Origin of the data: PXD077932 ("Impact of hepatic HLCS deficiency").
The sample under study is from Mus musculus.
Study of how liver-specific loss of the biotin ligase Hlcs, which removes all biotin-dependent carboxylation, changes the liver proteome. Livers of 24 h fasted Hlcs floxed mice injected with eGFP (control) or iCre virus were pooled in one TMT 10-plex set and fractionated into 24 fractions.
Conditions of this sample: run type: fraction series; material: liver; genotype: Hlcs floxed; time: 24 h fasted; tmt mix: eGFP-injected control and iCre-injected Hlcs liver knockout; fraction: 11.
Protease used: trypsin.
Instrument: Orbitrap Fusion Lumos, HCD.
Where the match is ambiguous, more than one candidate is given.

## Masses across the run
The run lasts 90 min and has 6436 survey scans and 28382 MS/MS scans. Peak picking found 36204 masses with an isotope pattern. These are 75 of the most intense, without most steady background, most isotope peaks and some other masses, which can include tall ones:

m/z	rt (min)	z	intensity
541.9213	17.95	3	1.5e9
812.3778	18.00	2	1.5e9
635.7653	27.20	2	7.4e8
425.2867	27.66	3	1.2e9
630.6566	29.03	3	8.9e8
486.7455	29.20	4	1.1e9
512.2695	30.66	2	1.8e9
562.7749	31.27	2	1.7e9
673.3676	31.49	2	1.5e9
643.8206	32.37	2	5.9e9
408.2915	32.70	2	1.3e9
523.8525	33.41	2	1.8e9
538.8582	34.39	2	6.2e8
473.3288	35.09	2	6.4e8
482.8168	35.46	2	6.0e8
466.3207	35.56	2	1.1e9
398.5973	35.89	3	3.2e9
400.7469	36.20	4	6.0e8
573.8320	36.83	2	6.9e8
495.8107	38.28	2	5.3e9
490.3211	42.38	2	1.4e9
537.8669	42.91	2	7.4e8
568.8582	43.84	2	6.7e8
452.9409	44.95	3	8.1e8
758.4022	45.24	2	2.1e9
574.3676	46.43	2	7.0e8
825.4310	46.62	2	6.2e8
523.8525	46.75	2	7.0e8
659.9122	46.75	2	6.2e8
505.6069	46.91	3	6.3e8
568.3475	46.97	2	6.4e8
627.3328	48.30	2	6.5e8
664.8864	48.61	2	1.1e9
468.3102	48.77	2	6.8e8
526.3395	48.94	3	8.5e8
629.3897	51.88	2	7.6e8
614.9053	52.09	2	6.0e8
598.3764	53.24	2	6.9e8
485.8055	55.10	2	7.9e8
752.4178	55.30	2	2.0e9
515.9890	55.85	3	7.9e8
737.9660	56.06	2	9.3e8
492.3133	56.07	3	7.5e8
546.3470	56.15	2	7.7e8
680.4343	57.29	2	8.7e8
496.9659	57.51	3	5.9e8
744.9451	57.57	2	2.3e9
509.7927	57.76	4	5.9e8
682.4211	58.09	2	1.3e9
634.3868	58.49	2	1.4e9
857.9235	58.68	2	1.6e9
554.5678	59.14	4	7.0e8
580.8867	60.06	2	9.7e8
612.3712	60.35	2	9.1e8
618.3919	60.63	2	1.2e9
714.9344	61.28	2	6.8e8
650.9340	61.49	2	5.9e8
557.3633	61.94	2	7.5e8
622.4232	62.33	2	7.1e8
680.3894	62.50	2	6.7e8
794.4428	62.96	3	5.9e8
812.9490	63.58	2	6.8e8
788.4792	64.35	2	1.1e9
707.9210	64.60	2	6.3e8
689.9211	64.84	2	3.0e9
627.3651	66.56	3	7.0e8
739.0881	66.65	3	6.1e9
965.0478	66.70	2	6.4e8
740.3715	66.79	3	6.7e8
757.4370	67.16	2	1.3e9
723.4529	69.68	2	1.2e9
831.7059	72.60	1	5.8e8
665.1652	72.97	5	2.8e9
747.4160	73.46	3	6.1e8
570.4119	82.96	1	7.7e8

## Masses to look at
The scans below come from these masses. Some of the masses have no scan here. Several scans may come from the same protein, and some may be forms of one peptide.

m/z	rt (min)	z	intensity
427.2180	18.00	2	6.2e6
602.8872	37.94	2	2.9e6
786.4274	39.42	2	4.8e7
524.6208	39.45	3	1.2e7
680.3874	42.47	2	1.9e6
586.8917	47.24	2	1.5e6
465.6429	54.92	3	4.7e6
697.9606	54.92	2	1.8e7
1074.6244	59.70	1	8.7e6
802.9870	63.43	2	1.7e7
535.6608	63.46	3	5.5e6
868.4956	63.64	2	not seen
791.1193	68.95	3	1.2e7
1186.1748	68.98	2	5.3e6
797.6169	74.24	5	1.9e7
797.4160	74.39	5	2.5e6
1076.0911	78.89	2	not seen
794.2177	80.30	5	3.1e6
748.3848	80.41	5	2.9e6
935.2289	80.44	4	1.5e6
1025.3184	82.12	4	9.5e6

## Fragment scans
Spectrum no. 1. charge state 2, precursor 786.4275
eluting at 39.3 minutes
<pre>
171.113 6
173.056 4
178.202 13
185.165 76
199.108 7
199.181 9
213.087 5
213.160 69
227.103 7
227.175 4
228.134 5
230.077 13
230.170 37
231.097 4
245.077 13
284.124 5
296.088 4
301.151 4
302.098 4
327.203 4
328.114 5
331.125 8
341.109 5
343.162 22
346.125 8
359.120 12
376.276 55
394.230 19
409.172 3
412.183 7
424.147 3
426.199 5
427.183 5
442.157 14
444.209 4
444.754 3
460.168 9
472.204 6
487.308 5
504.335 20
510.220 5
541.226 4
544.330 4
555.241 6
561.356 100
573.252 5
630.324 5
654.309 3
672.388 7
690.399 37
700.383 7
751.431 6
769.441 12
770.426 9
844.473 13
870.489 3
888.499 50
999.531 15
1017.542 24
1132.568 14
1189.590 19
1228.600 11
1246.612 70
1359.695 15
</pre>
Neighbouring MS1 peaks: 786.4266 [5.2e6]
Best hit: VLIGGDETPEGQK(tmt), probability 0.99
Protein: UDP-glucose 6-dehydrogenase (Ugdh, O70475)
Interpreted peaks: 171.113 is internal IG; 173.056 is internal GD; 185.165 is a2; 199.108 is internal TP; 199.181 is internal LI-CO; 213.087 is internal ET-H2O; 213.160 is b2; 227.103 is internal PE; 227.175 is internal LI; 228.134 is internal IGG; 230.077 is internal GGD; 230.170 is tag ion; 231.097 is internal ET; 245.077 is internal DE; 284.124 is internal PEG; 302.098 is internal GDE; 328.114 is internal DET-H2O; 343.162 is internal IGGD; 346.125 is internal DET; 359.120 is internal GGDE; 376.276 is y1; 412.183 is internal PEGQ; 444.754 is y6(2+); 487.308 is y2-NH3; 504.335 is y2; 544.330 is y3-NH3; 561.356 is y3; 672.388 is y4-H2O; 690.399 is y4; 769.441 is y5-H2O; 770.426 is y5-NH3; 870.489 is y6-H2O; 888.499 is y6; 999.531 is y7-H2O; 1017.542 is y7; 1132.568 is y8; 1189.590 is y9; 1228.600 is y10-H2O; 1246.612 is y10; 1359.695 is y11

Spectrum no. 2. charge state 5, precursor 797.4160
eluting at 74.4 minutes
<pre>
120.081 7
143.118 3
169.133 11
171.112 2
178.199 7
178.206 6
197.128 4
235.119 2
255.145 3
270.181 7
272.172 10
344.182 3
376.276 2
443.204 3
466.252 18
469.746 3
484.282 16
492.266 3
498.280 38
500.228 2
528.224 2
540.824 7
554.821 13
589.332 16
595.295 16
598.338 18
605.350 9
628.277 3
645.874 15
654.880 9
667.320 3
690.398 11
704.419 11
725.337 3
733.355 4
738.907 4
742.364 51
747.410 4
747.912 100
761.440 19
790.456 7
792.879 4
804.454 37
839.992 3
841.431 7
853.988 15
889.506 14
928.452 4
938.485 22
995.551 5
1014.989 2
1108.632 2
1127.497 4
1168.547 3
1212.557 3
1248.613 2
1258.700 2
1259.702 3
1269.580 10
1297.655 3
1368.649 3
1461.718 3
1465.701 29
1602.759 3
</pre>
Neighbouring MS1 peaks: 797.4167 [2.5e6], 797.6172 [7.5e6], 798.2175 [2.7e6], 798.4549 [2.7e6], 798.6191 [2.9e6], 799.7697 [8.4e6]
Best hit: (tmt)-DFLVGPHISLADLVAITELM(ox)HPVGGGC(cam)PVFEGHPR, probability 0.99
Protein: Glutathione S-transferase theta-1 (Gstt1, Q64471)
Interpreted peaks: 120.081 is imm. F; 143.118 is internal VA-CO; 169.133 is internal PV-CO; 171.112 is internal VA; 197.128 is internal PV; 235.119 is internal PH; 255.145 is y2-NH3; 270.181 is internal LVG; 272.172 is y2; 344.182 is internal ITE; 466.252 is y4; 469.746 is y8(2+); 492.266 is b2; 498.280 is b7(2+); 528.224 is internal PVGGGC(cam); 554.821 is b8(2+); 589.332 is b9-H2O(2+); 595.295 is y5; 598.338 is b9(2+); 605.350 is b3; 645.874 is b10-H2O(2+); 654.880 is b10(2+); 667.320 is internal PVFEGH; 690.398 is b11(2+); 704.419 is b4; 725.337 is y6-NH3; 733.355 is y14(2+); 738.907 is b12-H2O(2+); 742.364 is y6; 747.912 is b12(2+); 761.440 is b5; 792.879 is y15-H2O(2+); 804.454 is b13(2+); 841.431 is y7; 853.988 is b14(2+); 889.506 is b15(2+); 938.485 is y8; 995.551 is b7; 1108.632 is b8; 1212.557 is y11; 1269.580 is y12; 1368.649 is y13; 1465.701 is y14; 1602.759 is y15

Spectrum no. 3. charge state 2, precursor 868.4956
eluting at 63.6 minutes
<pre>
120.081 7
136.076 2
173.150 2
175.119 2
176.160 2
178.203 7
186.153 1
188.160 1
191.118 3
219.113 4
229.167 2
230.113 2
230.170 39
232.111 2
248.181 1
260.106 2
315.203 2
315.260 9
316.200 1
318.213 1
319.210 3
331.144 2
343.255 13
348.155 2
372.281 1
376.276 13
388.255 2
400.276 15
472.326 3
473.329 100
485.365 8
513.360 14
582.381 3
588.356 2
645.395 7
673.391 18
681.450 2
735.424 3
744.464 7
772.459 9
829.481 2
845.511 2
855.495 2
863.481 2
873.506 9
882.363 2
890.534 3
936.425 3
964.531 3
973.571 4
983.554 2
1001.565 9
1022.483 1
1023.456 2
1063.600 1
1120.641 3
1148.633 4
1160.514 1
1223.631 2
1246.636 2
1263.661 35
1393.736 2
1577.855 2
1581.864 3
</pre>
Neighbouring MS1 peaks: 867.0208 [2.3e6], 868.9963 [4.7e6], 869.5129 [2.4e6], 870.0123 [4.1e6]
Best hit: (tmt)-LGIC(cam)VTQFDPK(tmt), probability 0.99
Protein: Selenocysteine-specific elongation factor (Eefsec, Q9JHW4)
Interpreted peaks: 120.081 is imm. F; 230.113 is internal TQ; 230.170 is tag ion; 232.111 is internal C(cam)V-CO; 260.106 is internal C(cam)V; 315.260 is a1; 331.144 is internal GIC(cam); 343.255 is b1; 372.281 is a2; 376.276 is y1; 400.276 is b2; 473.329 is y2; 485.365 is a3; 513.360 is b3; 588.356 is y3; 645.395 is a4; 673.391 is b4; 735.424 is y4; 744.464 is a5; 772.459 is b5; 845.511 is a6; 855.495 is b6-H2O; 863.481 is y5; 873.506 is b6; 964.531 is y6; 973.571 is a7; 983.554 is b7-H2O; 1001.565 is b7; 1063.600 is y7; 1120.641 is a8; 1148.633 is b8; 1223.631 is y8; 1246.636 is b9-NH3; 1263.661 is b9; 1393.736 is y10

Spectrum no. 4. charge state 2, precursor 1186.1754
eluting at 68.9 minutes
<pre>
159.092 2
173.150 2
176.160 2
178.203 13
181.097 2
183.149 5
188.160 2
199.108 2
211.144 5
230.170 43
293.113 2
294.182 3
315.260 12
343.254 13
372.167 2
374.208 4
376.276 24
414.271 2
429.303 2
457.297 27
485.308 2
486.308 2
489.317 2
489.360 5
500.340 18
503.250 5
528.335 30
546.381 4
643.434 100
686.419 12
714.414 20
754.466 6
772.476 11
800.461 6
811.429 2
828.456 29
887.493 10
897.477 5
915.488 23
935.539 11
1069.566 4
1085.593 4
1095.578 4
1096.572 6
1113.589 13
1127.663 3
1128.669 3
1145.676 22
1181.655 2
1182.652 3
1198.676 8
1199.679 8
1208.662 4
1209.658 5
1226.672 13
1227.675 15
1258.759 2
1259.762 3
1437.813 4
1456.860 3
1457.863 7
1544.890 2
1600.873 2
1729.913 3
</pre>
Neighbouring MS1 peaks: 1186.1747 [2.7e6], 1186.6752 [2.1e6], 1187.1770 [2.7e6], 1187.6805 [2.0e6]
Best hit: (tmt)-INAWNSPTLPIYEPGLK(tmt), probability 0.99
Protein: UDP-glucose 6-dehydrogenase (Ugdh, O70475)
Interpreted peaks: 159.092 is imm. W; 181.097 is internal PT-H2O; 183.149 is internal LP-CO; 199.108 is internal PT; 211.144 is internal LP; 230.170 is tag ion; 293.113 is internal YE; 315.260 is a1; 343.254 is b1; 372.167 is internal NAW; 374.208 is internal PIY; 376.276 is y1; 429.303 is a2; 457.297 is b2; 489.360 is y2; 500.340 is a3; 503.250 is internal PIYE; 528.335 is b3; 546.381 is y3; 643.434 is y4; 686.419 is a4; 714.414 is b4; 754.466 is y5-H2O; 772.476 is y5; 800.461 is a5; 811.429 is b5-NH3; 828.456 is b5; 887.493 is a6; 897.477 is b6-H2O; 915.488 is b6; 935.539 is y6; 1085.593 is a8; 1095.578 is b8-H2O; 1096.572 is b8-NH3; 1113.589 is b8; 1127.663 is y8-H2O; 1128.669 is y8-H2O M+1; 1145.676 is y8; 1198.676 is a9; 1199.679 is a9 M+1; 1208.662 is b9-H2O; 1209.658 is b9-H2O M+1; 1226.672 is b9; 1227.675 is b9 M+1; 1258.759 is y9; 1259.762 is y9 M+1; 1456.860 is y11

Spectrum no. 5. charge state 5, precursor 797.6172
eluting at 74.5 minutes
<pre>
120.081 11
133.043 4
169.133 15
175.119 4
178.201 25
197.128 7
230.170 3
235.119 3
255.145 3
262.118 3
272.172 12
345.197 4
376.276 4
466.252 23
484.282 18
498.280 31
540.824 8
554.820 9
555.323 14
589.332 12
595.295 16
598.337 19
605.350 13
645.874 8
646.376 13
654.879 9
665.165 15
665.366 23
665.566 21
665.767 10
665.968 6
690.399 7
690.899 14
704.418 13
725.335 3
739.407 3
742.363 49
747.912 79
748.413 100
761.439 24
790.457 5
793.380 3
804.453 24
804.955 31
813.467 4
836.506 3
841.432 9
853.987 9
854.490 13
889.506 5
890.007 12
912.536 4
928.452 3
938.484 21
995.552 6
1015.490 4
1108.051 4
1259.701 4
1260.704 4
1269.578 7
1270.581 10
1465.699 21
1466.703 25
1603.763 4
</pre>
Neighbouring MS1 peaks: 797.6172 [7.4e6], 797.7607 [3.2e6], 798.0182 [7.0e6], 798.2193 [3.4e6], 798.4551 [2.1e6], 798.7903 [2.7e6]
Best hit: (tmt)-DFLVGPHISLADLVAITELM(ox)HPVGGGC(cam)PVFEGHPR selected as M+1, probability 0.95
Protein: Glutathione S-transferase theta-1 (Gstt1, Q64471)
Interpreted peaks: 120.081 is imm. F; 133.043 is imm. C(cam); 169.133 is internal PV-CO; 175.119 is y1; 197.128 is internal PV; 230.170 is tag ion; 235.119 is internal PH; 255.145 is y2-NH3; 272.172 is y2; 345.197 is b1; 466.252 is y4; 498.280 is b7(2+); 554.820 is b8(2+); 555.323 is b8(2+) M+1; 589.332 is b9-H2O(2+); 595.295 is y5; 598.337 is b9(2+); 605.350 is b3; 645.874 is b10-H2O(2+); 646.376 is b10-H2O(2+) M+1; 654.879 is b10(2+); 690.399 is b11(2+); 690.899 is b11(2+) M+1; 704.418 is b4; 725.335 is y6-NH3; 742.363 is y6; 747.912 is b12(2+); 748.413 is b12(2+) M+1; 761.439 is b5; 804.453 is b13(2+); 804.955 is b13(2+) M+1; 841.432 is y7; 853.987 is b14(2+); 854.490 is b14(2+) M+1; 889.506 is b15(2+); 890.007 is b15(2+) M+1; 938.484 is y8; 995.552 is b7; 1269.578 is y12; 1270.581 is y12 M+1; 1465.699 is y14; 1466.703 is y14 M+1

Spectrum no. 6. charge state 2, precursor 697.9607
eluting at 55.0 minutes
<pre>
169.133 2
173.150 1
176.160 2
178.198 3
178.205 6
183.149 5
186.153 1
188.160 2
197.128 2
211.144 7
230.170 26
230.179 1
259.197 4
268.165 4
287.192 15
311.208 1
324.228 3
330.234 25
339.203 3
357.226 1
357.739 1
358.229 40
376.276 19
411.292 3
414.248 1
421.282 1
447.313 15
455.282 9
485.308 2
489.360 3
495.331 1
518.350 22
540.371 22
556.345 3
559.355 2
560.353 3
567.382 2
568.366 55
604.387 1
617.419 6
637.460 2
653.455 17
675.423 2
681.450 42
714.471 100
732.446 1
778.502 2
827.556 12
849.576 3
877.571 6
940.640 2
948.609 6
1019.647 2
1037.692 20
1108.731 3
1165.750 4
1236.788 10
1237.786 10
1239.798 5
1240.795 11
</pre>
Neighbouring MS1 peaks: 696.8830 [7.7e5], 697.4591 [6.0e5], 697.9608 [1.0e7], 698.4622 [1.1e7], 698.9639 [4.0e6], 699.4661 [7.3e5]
Best hit: (tmt)-GAPIIPVAAK(tmt), probability 0.99
Protein: Selenocysteine-specific elongation factor (Eefsec, Q9JHW4)
Interpreted peaks: 169.133 is internal PV-CO; 183.149 is internal PI-CO; 197.128 is internal PV; 211.144 is internal PI; 230.170 is tag ion; 259.197 is a1; 268.165 is internal PVA; 287.192 is b1; 324.228 is internal PII; 330.234 is a2; 339.203 is internal PVAA; 357.739 is y5(2+); 358.229 is b2; 376.276 is y1; 421.282 is internal PIIP; 447.313 is y2; 455.282 is b3; 518.350 is y3; 540.371 is a4; 568.366 is b4; 617.419 is y4; 653.455 is a5; 681.450 is b5; 714.471 is y5; 778.502 is b6; 827.556 is y6; 849.576 is a7; 877.571 is b7; 940.640 is y7; 948.609 is b8; 1019.647 is b9; 1037.692 is y8; 1108.731 is y9

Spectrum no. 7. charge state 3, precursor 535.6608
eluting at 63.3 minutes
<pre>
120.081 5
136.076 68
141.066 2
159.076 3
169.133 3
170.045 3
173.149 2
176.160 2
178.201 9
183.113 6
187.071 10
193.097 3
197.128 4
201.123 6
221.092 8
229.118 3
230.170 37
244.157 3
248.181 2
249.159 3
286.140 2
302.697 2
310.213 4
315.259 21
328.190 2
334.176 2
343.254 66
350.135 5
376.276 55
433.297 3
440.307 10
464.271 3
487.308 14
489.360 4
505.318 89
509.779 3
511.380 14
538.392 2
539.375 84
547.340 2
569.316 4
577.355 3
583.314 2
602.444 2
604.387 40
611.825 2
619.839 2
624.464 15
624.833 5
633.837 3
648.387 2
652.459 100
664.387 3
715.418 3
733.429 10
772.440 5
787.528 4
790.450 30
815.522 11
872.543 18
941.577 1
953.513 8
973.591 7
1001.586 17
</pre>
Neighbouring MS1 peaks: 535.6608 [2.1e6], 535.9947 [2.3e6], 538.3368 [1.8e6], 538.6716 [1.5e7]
Best hit: (tmt)-IPVLYGEVEK(tmt), probability 0.99
Protein: Methionine adenosyltransferase 2 subunit beta (Mat2b, Q99LB6)
Interpreted peaks: 136.076 is imm. Y; 159.076 is internal GE-CO; 169.133 is internal PV-CO; 187.071 is internal GE; 193.097 is internal YG-CO; 197.128 is internal PV; 201.123 is internal EV-CO; 221.092 is internal YG; 229.118 is internal EV; 230.170 is tag ion; 244.157 is y2-H2O(2+); 286.140 is internal GEV; 302.697 is y3(2+); 310.213 is internal PVL; 315.259 is a1; 334.176 is internal LYG; 343.254 is b1; 350.135 is internal YGE; 376.276 is y1; 440.307 is b2; 487.308 is y2-H2O; 505.318 is y2; 511.380 is a3; 539.375 is b3; 604.387 is y3; 624.464 is a4; 652.459 is b4; 715.418 is y4-H2O; 733.429 is y4; 772.440 is y5-H2O; 787.528 is a5; 790.450 is y5; 815.522 is b5; 872.543 is b6; 953.513 is y6; 973.591 is a7; 1001.586 is b7

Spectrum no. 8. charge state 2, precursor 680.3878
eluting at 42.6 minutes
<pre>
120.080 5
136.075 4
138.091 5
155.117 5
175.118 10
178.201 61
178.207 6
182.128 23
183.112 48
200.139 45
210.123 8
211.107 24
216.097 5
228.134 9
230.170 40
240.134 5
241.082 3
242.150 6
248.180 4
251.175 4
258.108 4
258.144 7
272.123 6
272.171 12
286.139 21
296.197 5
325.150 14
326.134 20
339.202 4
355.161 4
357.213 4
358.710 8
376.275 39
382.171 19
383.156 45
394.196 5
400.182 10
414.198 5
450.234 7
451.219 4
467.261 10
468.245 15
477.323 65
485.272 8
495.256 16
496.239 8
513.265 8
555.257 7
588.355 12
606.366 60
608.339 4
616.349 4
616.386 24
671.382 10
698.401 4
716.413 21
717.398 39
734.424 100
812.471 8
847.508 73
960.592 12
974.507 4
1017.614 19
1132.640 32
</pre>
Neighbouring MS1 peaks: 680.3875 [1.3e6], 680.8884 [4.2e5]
Best hit: QVDGLIQETK(tmt), probability 0.99
Protein: WASH complex subunit 2 (Washc2, Q6PGL7)
Interpreted peaks: 200.139 is a2; 210.123 is b2-H2O; 211.107 is b2-NH3; 228.134 is b2; 230.170 is tag ion; 242.150 is internal IQ; 258.108 is internal QE; 272.123 is internal VDG; 286.139 is internal DGL; 325.150 is b3-H2O; 326.134 is b3-NH3; 376.275 is y1; 382.171 is b4-H2O; 383.156 is b4-NH3; 400.182 is b4; 477.323 is y2; 485.272 is a5; 495.256 is b5-H2O; 496.239 is b5-NH3; 513.265 is b5; 588.355 is y3-H2O; 606.366 is y3; 608.339 is b6-H2O; 671.382 is p-H2O(2+); 716.413 is y4-H2O; 717.398 is y4-NH3; 734.424 is y4; 847.508 is y5; 960.592 is y6; 1017.614 is y7; 1132.640 is y8

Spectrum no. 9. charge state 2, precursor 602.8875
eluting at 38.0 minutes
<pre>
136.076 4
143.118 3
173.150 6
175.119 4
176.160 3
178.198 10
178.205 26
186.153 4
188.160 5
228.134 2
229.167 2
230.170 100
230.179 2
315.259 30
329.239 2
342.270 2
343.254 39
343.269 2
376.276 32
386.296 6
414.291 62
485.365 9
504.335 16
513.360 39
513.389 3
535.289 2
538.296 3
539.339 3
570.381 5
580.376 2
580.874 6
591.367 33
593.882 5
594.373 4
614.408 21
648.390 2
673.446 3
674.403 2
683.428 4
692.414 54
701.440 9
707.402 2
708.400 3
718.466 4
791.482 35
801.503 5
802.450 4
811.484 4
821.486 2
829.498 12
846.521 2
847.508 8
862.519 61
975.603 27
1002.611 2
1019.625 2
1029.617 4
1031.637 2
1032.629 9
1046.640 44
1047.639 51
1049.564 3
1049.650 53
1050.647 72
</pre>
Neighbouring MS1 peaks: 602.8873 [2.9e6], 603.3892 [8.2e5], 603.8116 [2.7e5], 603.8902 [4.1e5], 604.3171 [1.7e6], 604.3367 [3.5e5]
Best hit: (tmt)-LAVTSQK(tmt), probability 0.90 or (tmt)-IAVTSQK(tmt), probability 0.10
The I/L forms fit the peaks equally well.
Protein: Intermembrane lipid transfer protein VPS13B (Vps13b, Q80TY5) (or a close relative)
Interpreted peaks for the first candidate: 230.170 is tag ion; 315.259 is a1; 343.254 is b1; 376.276 is y1; 386.296 is a2; 414.291 is b2; 485.365 is a3; 504.335 is y2; 513.360 is b3; 591.367 is y3; 593.882 is p-H2O(2+); 594.373 is p-NH3(2+); 614.408 is b4; 673.446 is a5; 674.403 is y4-H2O; 683.428 is b5-H2O; 692.414 is y4; 701.440 is b5; 791.482 is y5; 801.503 is a6; 811.484 is b6-H2O; 829.498 is b6; 862.519 is y6

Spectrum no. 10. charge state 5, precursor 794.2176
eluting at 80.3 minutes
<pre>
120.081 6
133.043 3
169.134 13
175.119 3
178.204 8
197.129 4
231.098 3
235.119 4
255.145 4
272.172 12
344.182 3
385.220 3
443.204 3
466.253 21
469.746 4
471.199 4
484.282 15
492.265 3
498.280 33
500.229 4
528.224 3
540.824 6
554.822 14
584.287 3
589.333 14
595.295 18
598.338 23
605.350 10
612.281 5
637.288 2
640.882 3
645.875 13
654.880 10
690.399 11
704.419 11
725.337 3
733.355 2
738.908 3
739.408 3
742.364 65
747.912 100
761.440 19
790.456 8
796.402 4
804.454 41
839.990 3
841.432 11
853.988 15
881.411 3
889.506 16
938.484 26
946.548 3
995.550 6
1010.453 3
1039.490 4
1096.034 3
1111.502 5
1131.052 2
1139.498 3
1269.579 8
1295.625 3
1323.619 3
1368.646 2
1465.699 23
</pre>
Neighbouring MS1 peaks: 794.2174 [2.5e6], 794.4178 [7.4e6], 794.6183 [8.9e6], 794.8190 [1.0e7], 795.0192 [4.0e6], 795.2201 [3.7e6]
Against scan 2, this peptide measures about 15.99 Da lighter. Recurring here: scan 2's y6, y7, y8, y8(2+), y12, y13, y14 and y14(2+).
Best hit: (tmt)-DFLVGPHISLADLVAITELMHPVGGGC(cam)PVFEGHPR, probability 0.99
Protein: Glutathione S-transferase theta-1 (Gstt1, Q64471)
Interpreted peaks: 120.081 is imm. F; 133.043 is imm. C(cam); 169.134 is internal PV-CO; 175.119 is y1; 197.129 is internal PV; 231.098 is internal TE; 235.119 is internal PH; 255.145 is y2-NH3; 272.172 is y2; 344.182 is internal ITE; 466.253 is y4; 469.746 is y8(2+); 471.199 is internal FEGH; 492.265 is b2; 498.280 is b7(2+); 528.224 is internal PVGGGC(cam); 554.822 is b8(2+); 589.333 is b9-H2O(2+); 595.295 is y5; 598.338 is b9(2+); 605.350 is b3; 645.875 is b10-H2O(2+); 654.880 is b10(2+); 690.399 is b11(2+); 704.419 is b4; 725.337 is y6-NH3; 733.355 is y14(2+); 738.908 is b12-H2O(2+); 739.408 is b12-H2O(2+) M+1; 742.364 is y6; 747.912 is b12(2+); 761.440 is b5; 804.454 is b13(2+); 841.432 is y7; 853.988 is b14(2+); 889.506 is b15(2+); 938.484 is y8; 995.550 is b7; 1131.052 is y21(2+); 1269.579 is y12; 1368.646 is y13; 1465.699 is y14

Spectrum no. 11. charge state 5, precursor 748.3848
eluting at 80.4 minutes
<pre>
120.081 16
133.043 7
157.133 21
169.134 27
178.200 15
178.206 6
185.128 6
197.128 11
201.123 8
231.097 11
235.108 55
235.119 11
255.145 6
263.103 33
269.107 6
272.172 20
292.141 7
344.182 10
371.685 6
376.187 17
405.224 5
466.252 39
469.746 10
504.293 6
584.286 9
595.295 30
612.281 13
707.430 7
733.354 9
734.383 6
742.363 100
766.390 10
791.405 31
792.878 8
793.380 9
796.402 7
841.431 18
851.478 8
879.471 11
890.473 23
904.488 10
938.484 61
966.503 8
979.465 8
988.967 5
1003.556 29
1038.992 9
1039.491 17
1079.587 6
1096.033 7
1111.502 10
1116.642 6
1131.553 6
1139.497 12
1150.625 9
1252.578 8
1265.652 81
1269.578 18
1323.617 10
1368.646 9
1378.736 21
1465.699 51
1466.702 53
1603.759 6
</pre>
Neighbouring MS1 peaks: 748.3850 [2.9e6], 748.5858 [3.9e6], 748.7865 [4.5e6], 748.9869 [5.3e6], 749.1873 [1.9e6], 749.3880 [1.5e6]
Against scan 10, this peptide measures about 229.16 Da lighter. Shared peaks include that scan's y6, y7, y8, y8(2+), y12, y13, y14 and y14(2+). Moved by the same mass: that scan's b2 to 263.103, b3 to 376.187, b7 to 766.390.
Best hit: DFLVGPHISLADLVAITELMHPVGGGC(cam)PVFEGHPR, probability 0.99
Protein: Glutathione S-transferase theta-1 (Gstt1, Q64471)
Interpreted peaks: 120.081 is imm. F; 133.043 is imm. C(cam); 157.133 is internal LA-CO; 169.134 is internal PV-CO; 185.128 is internal LA; 197.128 is internal PV; 201.123 is internal IS; 231.097 is internal TE; 235.108 is a2; 235.119 is internal PH; 255.145 is y2-NH3; 263.103 is b2; 269.107 is internal MH; 272.172 is y2; 292.141 is internal GPH; 344.182 is internal ITE; 371.685 is y6(2+); 376.187 is b3; 405.224 is internal GPHI; 466.252 is y4; 469.746 is y8(2+); 595.295 is y5; 733.354 is y14(2+); 742.363 is y6; 766.390 is b7; 792.878 is y15-H2O(2+); 793.380 is y15-H2O(2+) M+1; 841.431 is y7; 851.478 is a8; 879.471 is b8; 938.484 is y8; 966.503 is b9; 979.465 is y18-H2O(2+); 1038.992 is y19(2+); 1039.491 is y19(2+) M+1; 1079.587 is b10; 1150.625 is b11; 1265.652 is b12; 1269.578 is y12; 1368.646 is y13; 1378.736 is b13; 1465.699 is y14; 1466.702 is y14 M+1

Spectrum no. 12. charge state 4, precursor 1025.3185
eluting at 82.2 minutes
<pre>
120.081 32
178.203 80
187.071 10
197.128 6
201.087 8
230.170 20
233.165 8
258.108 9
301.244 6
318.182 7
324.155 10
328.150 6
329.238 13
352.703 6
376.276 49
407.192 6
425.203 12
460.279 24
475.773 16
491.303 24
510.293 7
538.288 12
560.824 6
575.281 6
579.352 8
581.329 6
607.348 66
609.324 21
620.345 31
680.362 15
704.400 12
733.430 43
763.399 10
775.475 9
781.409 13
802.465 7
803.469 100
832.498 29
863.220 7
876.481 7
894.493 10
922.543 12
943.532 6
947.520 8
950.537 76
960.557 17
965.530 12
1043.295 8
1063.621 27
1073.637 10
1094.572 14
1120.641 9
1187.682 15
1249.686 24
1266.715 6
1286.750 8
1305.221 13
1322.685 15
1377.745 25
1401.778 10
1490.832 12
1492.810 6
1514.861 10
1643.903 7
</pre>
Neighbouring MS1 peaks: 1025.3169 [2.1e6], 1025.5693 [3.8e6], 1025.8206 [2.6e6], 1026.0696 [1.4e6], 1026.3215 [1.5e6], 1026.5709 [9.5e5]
Best hit: (tmt)-VMFPVFLGEQIPPETLAATLAELDVNLQVLEDK(tmt), probability 0.99
Protein: Glutathione S-transferase theta-1 (Gstt1, Q64471)
Interpreted peaks: 120.081 is imm. F; 187.071 is internal GE; 197.128 is internal PV; 201.087 is internal AE; 230.170 is tag ion; 258.108 is internal EQ; 301.244 is a1; 318.182 is internal FLG; 324.155 is internal PPE; 328.150 is internal PET; 329.238 is b1; 376.276 is y1; 425.203 is internal PPET; 460.279 is b2; 491.303 is y2; 538.288 is internal PPETL; 579.352 is a3; 607.348 is b3; 609.324 is internal PPETLA; 620.345 is y3; 704.400 is b4; 733.430 is y4; 775.475 is a5; 803.469 is b5; 832.498 is y5; 922.543 is a6; 943.532 is y6-NH3; 950.537 is b6; 960.557 is y6; 1063.621 is b7; 1073.637 is y7; 1120.641 is b8; 1187.682 is y8; 1249.686 is b9; 1286.750 is y9; 1377.745 is b10; 1401.778 is y10; 1490.832 is b11; 1514.861 is y11; 1643.903 is y12

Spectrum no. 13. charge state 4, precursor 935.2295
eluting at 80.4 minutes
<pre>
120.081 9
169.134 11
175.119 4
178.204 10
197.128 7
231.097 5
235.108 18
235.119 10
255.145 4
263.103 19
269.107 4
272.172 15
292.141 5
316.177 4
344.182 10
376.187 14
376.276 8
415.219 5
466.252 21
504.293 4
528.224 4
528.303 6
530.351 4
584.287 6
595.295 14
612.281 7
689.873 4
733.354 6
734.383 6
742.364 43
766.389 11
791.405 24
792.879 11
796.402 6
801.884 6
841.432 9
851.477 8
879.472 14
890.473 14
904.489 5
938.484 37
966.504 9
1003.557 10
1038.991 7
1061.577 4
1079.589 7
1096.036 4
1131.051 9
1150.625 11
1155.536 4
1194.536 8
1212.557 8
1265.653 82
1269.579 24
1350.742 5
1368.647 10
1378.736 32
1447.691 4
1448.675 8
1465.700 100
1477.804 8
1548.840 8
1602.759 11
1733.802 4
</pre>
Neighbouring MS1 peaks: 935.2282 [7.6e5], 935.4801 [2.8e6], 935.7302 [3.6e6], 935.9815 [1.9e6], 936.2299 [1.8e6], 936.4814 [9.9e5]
Same neutral mass as scan 11, at another charge and at about the same time. The peaks in common include scan 11's y6, y7, y8, y12, y13, y14, y14(2+) and y19(2+).
Best hit: DFLVGPHISLADLVAITELMHPVGGGC(cam)PVFEGHPR, probability 0.99
Protein: Glutathione S-transferase theta-1 (Gstt1, Q64471)
Interpreted peaks: 120.081 is imm. F; 169.134 is internal PV-CO; 175.119 is y1; 197.128 is internal PV; 231.097 is internal TE; 235.108 is a2; 235.119 is internal PH; 255.145 is y2-NH3; 263.103 is b2; 269.107 is internal MH; 272.172 is y2; 292.141 is internal GPH; 344.182 is internal ITE; 376.187 is b3; 415.219 is internal AITE; 466.252 is y4; 528.224 is internal PVGGGC(cam); 595.295 is y5; 689.873 is b13(2+); 733.354 is y14(2+); 742.364 is y6; 766.389 is b7; 792.879 is y15-H2O(2+); 801.884 is y15(2+); 841.432 is y7; 851.477 is a8; 879.472 is b8; 938.484 is y8; 966.504 is b9; 1038.991 is y19(2+); 1061.577 is b10-H2O; 1079.589 is b10; 1131.051 is y21(2+); 1150.625 is b11; 1155.536 is y10; 1212.557 is y11; 1265.653 is b12; 1269.579 is y12; 1350.742 is a13; 1368.647 is y13; 1378.736 is b13; 1447.691 is y14-H2O; 1448.675 is y14-NH3; 1465.700 is y14; 1477.804 is b14; 1548.840 is b15; 1602.759 is y15; 1733.802 is y16

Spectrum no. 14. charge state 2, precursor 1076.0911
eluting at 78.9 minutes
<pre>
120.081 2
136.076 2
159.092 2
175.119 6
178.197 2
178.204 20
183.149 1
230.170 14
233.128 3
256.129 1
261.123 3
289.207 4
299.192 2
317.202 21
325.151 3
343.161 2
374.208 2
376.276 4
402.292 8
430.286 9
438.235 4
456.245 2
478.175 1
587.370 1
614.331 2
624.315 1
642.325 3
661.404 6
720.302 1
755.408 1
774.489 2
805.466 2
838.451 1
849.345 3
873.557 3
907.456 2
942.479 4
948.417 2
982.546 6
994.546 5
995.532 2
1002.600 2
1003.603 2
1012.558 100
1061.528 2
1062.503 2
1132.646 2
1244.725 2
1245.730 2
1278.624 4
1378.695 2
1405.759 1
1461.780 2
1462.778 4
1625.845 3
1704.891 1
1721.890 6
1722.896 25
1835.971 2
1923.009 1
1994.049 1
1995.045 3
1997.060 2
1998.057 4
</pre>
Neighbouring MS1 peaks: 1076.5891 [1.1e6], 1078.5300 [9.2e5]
Best hit: (tmt)-SIPYGC(cam)LEEVIPYLIR, probability 0.99
Protein: Hydroxyproline dehydrogenase (Prodh2, Q8VCZ9)
Interpreted peaks: 136.076 is imm. Y; 175.119 is y1; 230.170 is tag ion; 289.207 is a1; 317.202 is b1; 374.208 is internal IPY; 402.292 is a2; 430.286 is b2; 478.175 is internal PYGC(cam); 661.404 is y5; 720.302 is internal PYGC(cam)LE; 774.489 is y6; 873.557 is y7; 907.456 is b6; 1002.600 is y8; 1003.603 is y8 M+1; 1244.725 is y10; 1245.730 is y10 M+1; 1278.624 is b9; 1461.780 is y12; 1462.778 is y12 M+1; 1721.890 is y14

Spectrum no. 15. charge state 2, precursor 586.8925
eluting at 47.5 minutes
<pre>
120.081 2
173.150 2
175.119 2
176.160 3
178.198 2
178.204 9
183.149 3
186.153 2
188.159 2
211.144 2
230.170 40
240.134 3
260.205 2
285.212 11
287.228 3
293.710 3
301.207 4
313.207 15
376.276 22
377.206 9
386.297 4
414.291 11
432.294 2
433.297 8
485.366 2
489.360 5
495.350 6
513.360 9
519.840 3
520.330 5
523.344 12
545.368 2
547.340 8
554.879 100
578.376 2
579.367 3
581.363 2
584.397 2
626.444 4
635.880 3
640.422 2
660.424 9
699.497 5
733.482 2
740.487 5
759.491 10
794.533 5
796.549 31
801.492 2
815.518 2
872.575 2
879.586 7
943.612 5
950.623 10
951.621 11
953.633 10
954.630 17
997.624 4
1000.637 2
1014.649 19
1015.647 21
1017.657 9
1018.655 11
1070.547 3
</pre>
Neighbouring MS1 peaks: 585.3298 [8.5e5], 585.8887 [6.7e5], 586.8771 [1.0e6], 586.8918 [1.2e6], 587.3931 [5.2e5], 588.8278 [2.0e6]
Best hit: (tmt)-ALVLNGK(tmt), probability 0.85
Interpreted peaks: 230.170 is tag ion; 301.207 is b1; 376.276 is y1; 386.297 is a2; 414.291 is b2; 433.297 is y2; 485.366 is a3; 495.350 is b3-H2O; 513.360 is b3; 547.340 is y3; 578.376 is p-NH3(2+); 626.444 is b4; 660.424 is y4; 740.487 is b5; 759.491 is y5; 872.575 is y6

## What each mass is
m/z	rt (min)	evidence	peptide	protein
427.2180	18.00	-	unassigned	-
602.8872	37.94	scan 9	(tmt)-LAVTSQK(tmt)	Vps13b (or a close relative)
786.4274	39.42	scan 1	VLIGGDETPEGQK(tmt)	Ugdh
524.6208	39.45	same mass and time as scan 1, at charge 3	VLIGGDETPEGQK(tmt)	Ugdh
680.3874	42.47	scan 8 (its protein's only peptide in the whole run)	QVDGLIQETK(tmt)	Washc2 (rests on one peptide)
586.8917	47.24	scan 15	(tmt)-ALVLNGK(tmt)	-
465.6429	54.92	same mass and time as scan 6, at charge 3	(tmt)-GAPIIPVAAK(tmt)	Eefsec
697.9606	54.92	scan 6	(tmt)-GAPIIPVAAK(tmt)	Eefsec
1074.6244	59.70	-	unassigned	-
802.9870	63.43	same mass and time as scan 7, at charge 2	(tmt)-IPVLYGEVEK(tmt)	Mat2b
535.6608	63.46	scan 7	(tmt)-IPVLYGEVEK(tmt)	Mat2b
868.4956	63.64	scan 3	(tmt)-LGIC(cam)VTQFDPK(tmt)	Eefsec
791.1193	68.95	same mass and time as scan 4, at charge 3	(tmt)-INAWNSPTLPIYEPGLK(tmt)	Ugdh
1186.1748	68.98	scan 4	(tmt)-INAWNSPTLPIYEPGLK(tmt)	Ugdh
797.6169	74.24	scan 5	(tmt)-DFLVGPHISLADLVAITELM(ox)HPVGGGC(cam)PVFEGHPR selected as M+1	Gstt1
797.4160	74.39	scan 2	(tmt)-DFLVGPHISLADLVAITELM(ox)HPVGGGC(cam)PVFEGHPR	Gstt1
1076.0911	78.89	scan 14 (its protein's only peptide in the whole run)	(tmt)-SIPYGC(cam)LEEVIPYLIR	Prodh2 (rests on one peptide)
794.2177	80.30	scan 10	(tmt)-DFLVGPHISLADLVAITELMHPVGGGC(cam)PVFEGHPR	Gstt1
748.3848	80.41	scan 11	DFLVGPHISLADLVAITELMHPVGGGC(cam)PVFEGHPR	Gstt1
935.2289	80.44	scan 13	DFLVGPHISLADLVAITELMHPVGGGC(cam)PVFEGHPR	Gstt1
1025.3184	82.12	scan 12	(tmt)-VMFPVFLGEQIPPETLAATLAELDVNLQVLEDK(tmt)	Gstt1

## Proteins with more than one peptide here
- Scans 1 and 4: 2 peptides of UDP-glucose 6-dehydrogenase (Ugdh, O70475). These scans cover residues 42-58 and 178-190 of its 493 residues.
- Scans 2, 5, 10, 11, 12 and 13: 2 peptides of Glutathione S-transferase theta-1 (Gstt1, Q64471). These scans cover residues 118-150 and 156-190 of its 240 residues.
- Scans 3 and 6: 2 peptides of Selenocysteine-specific elongation factor (Eefsec, Q9JHW4). These scans cover residues 164-173 and 272-282 of its 583 residues.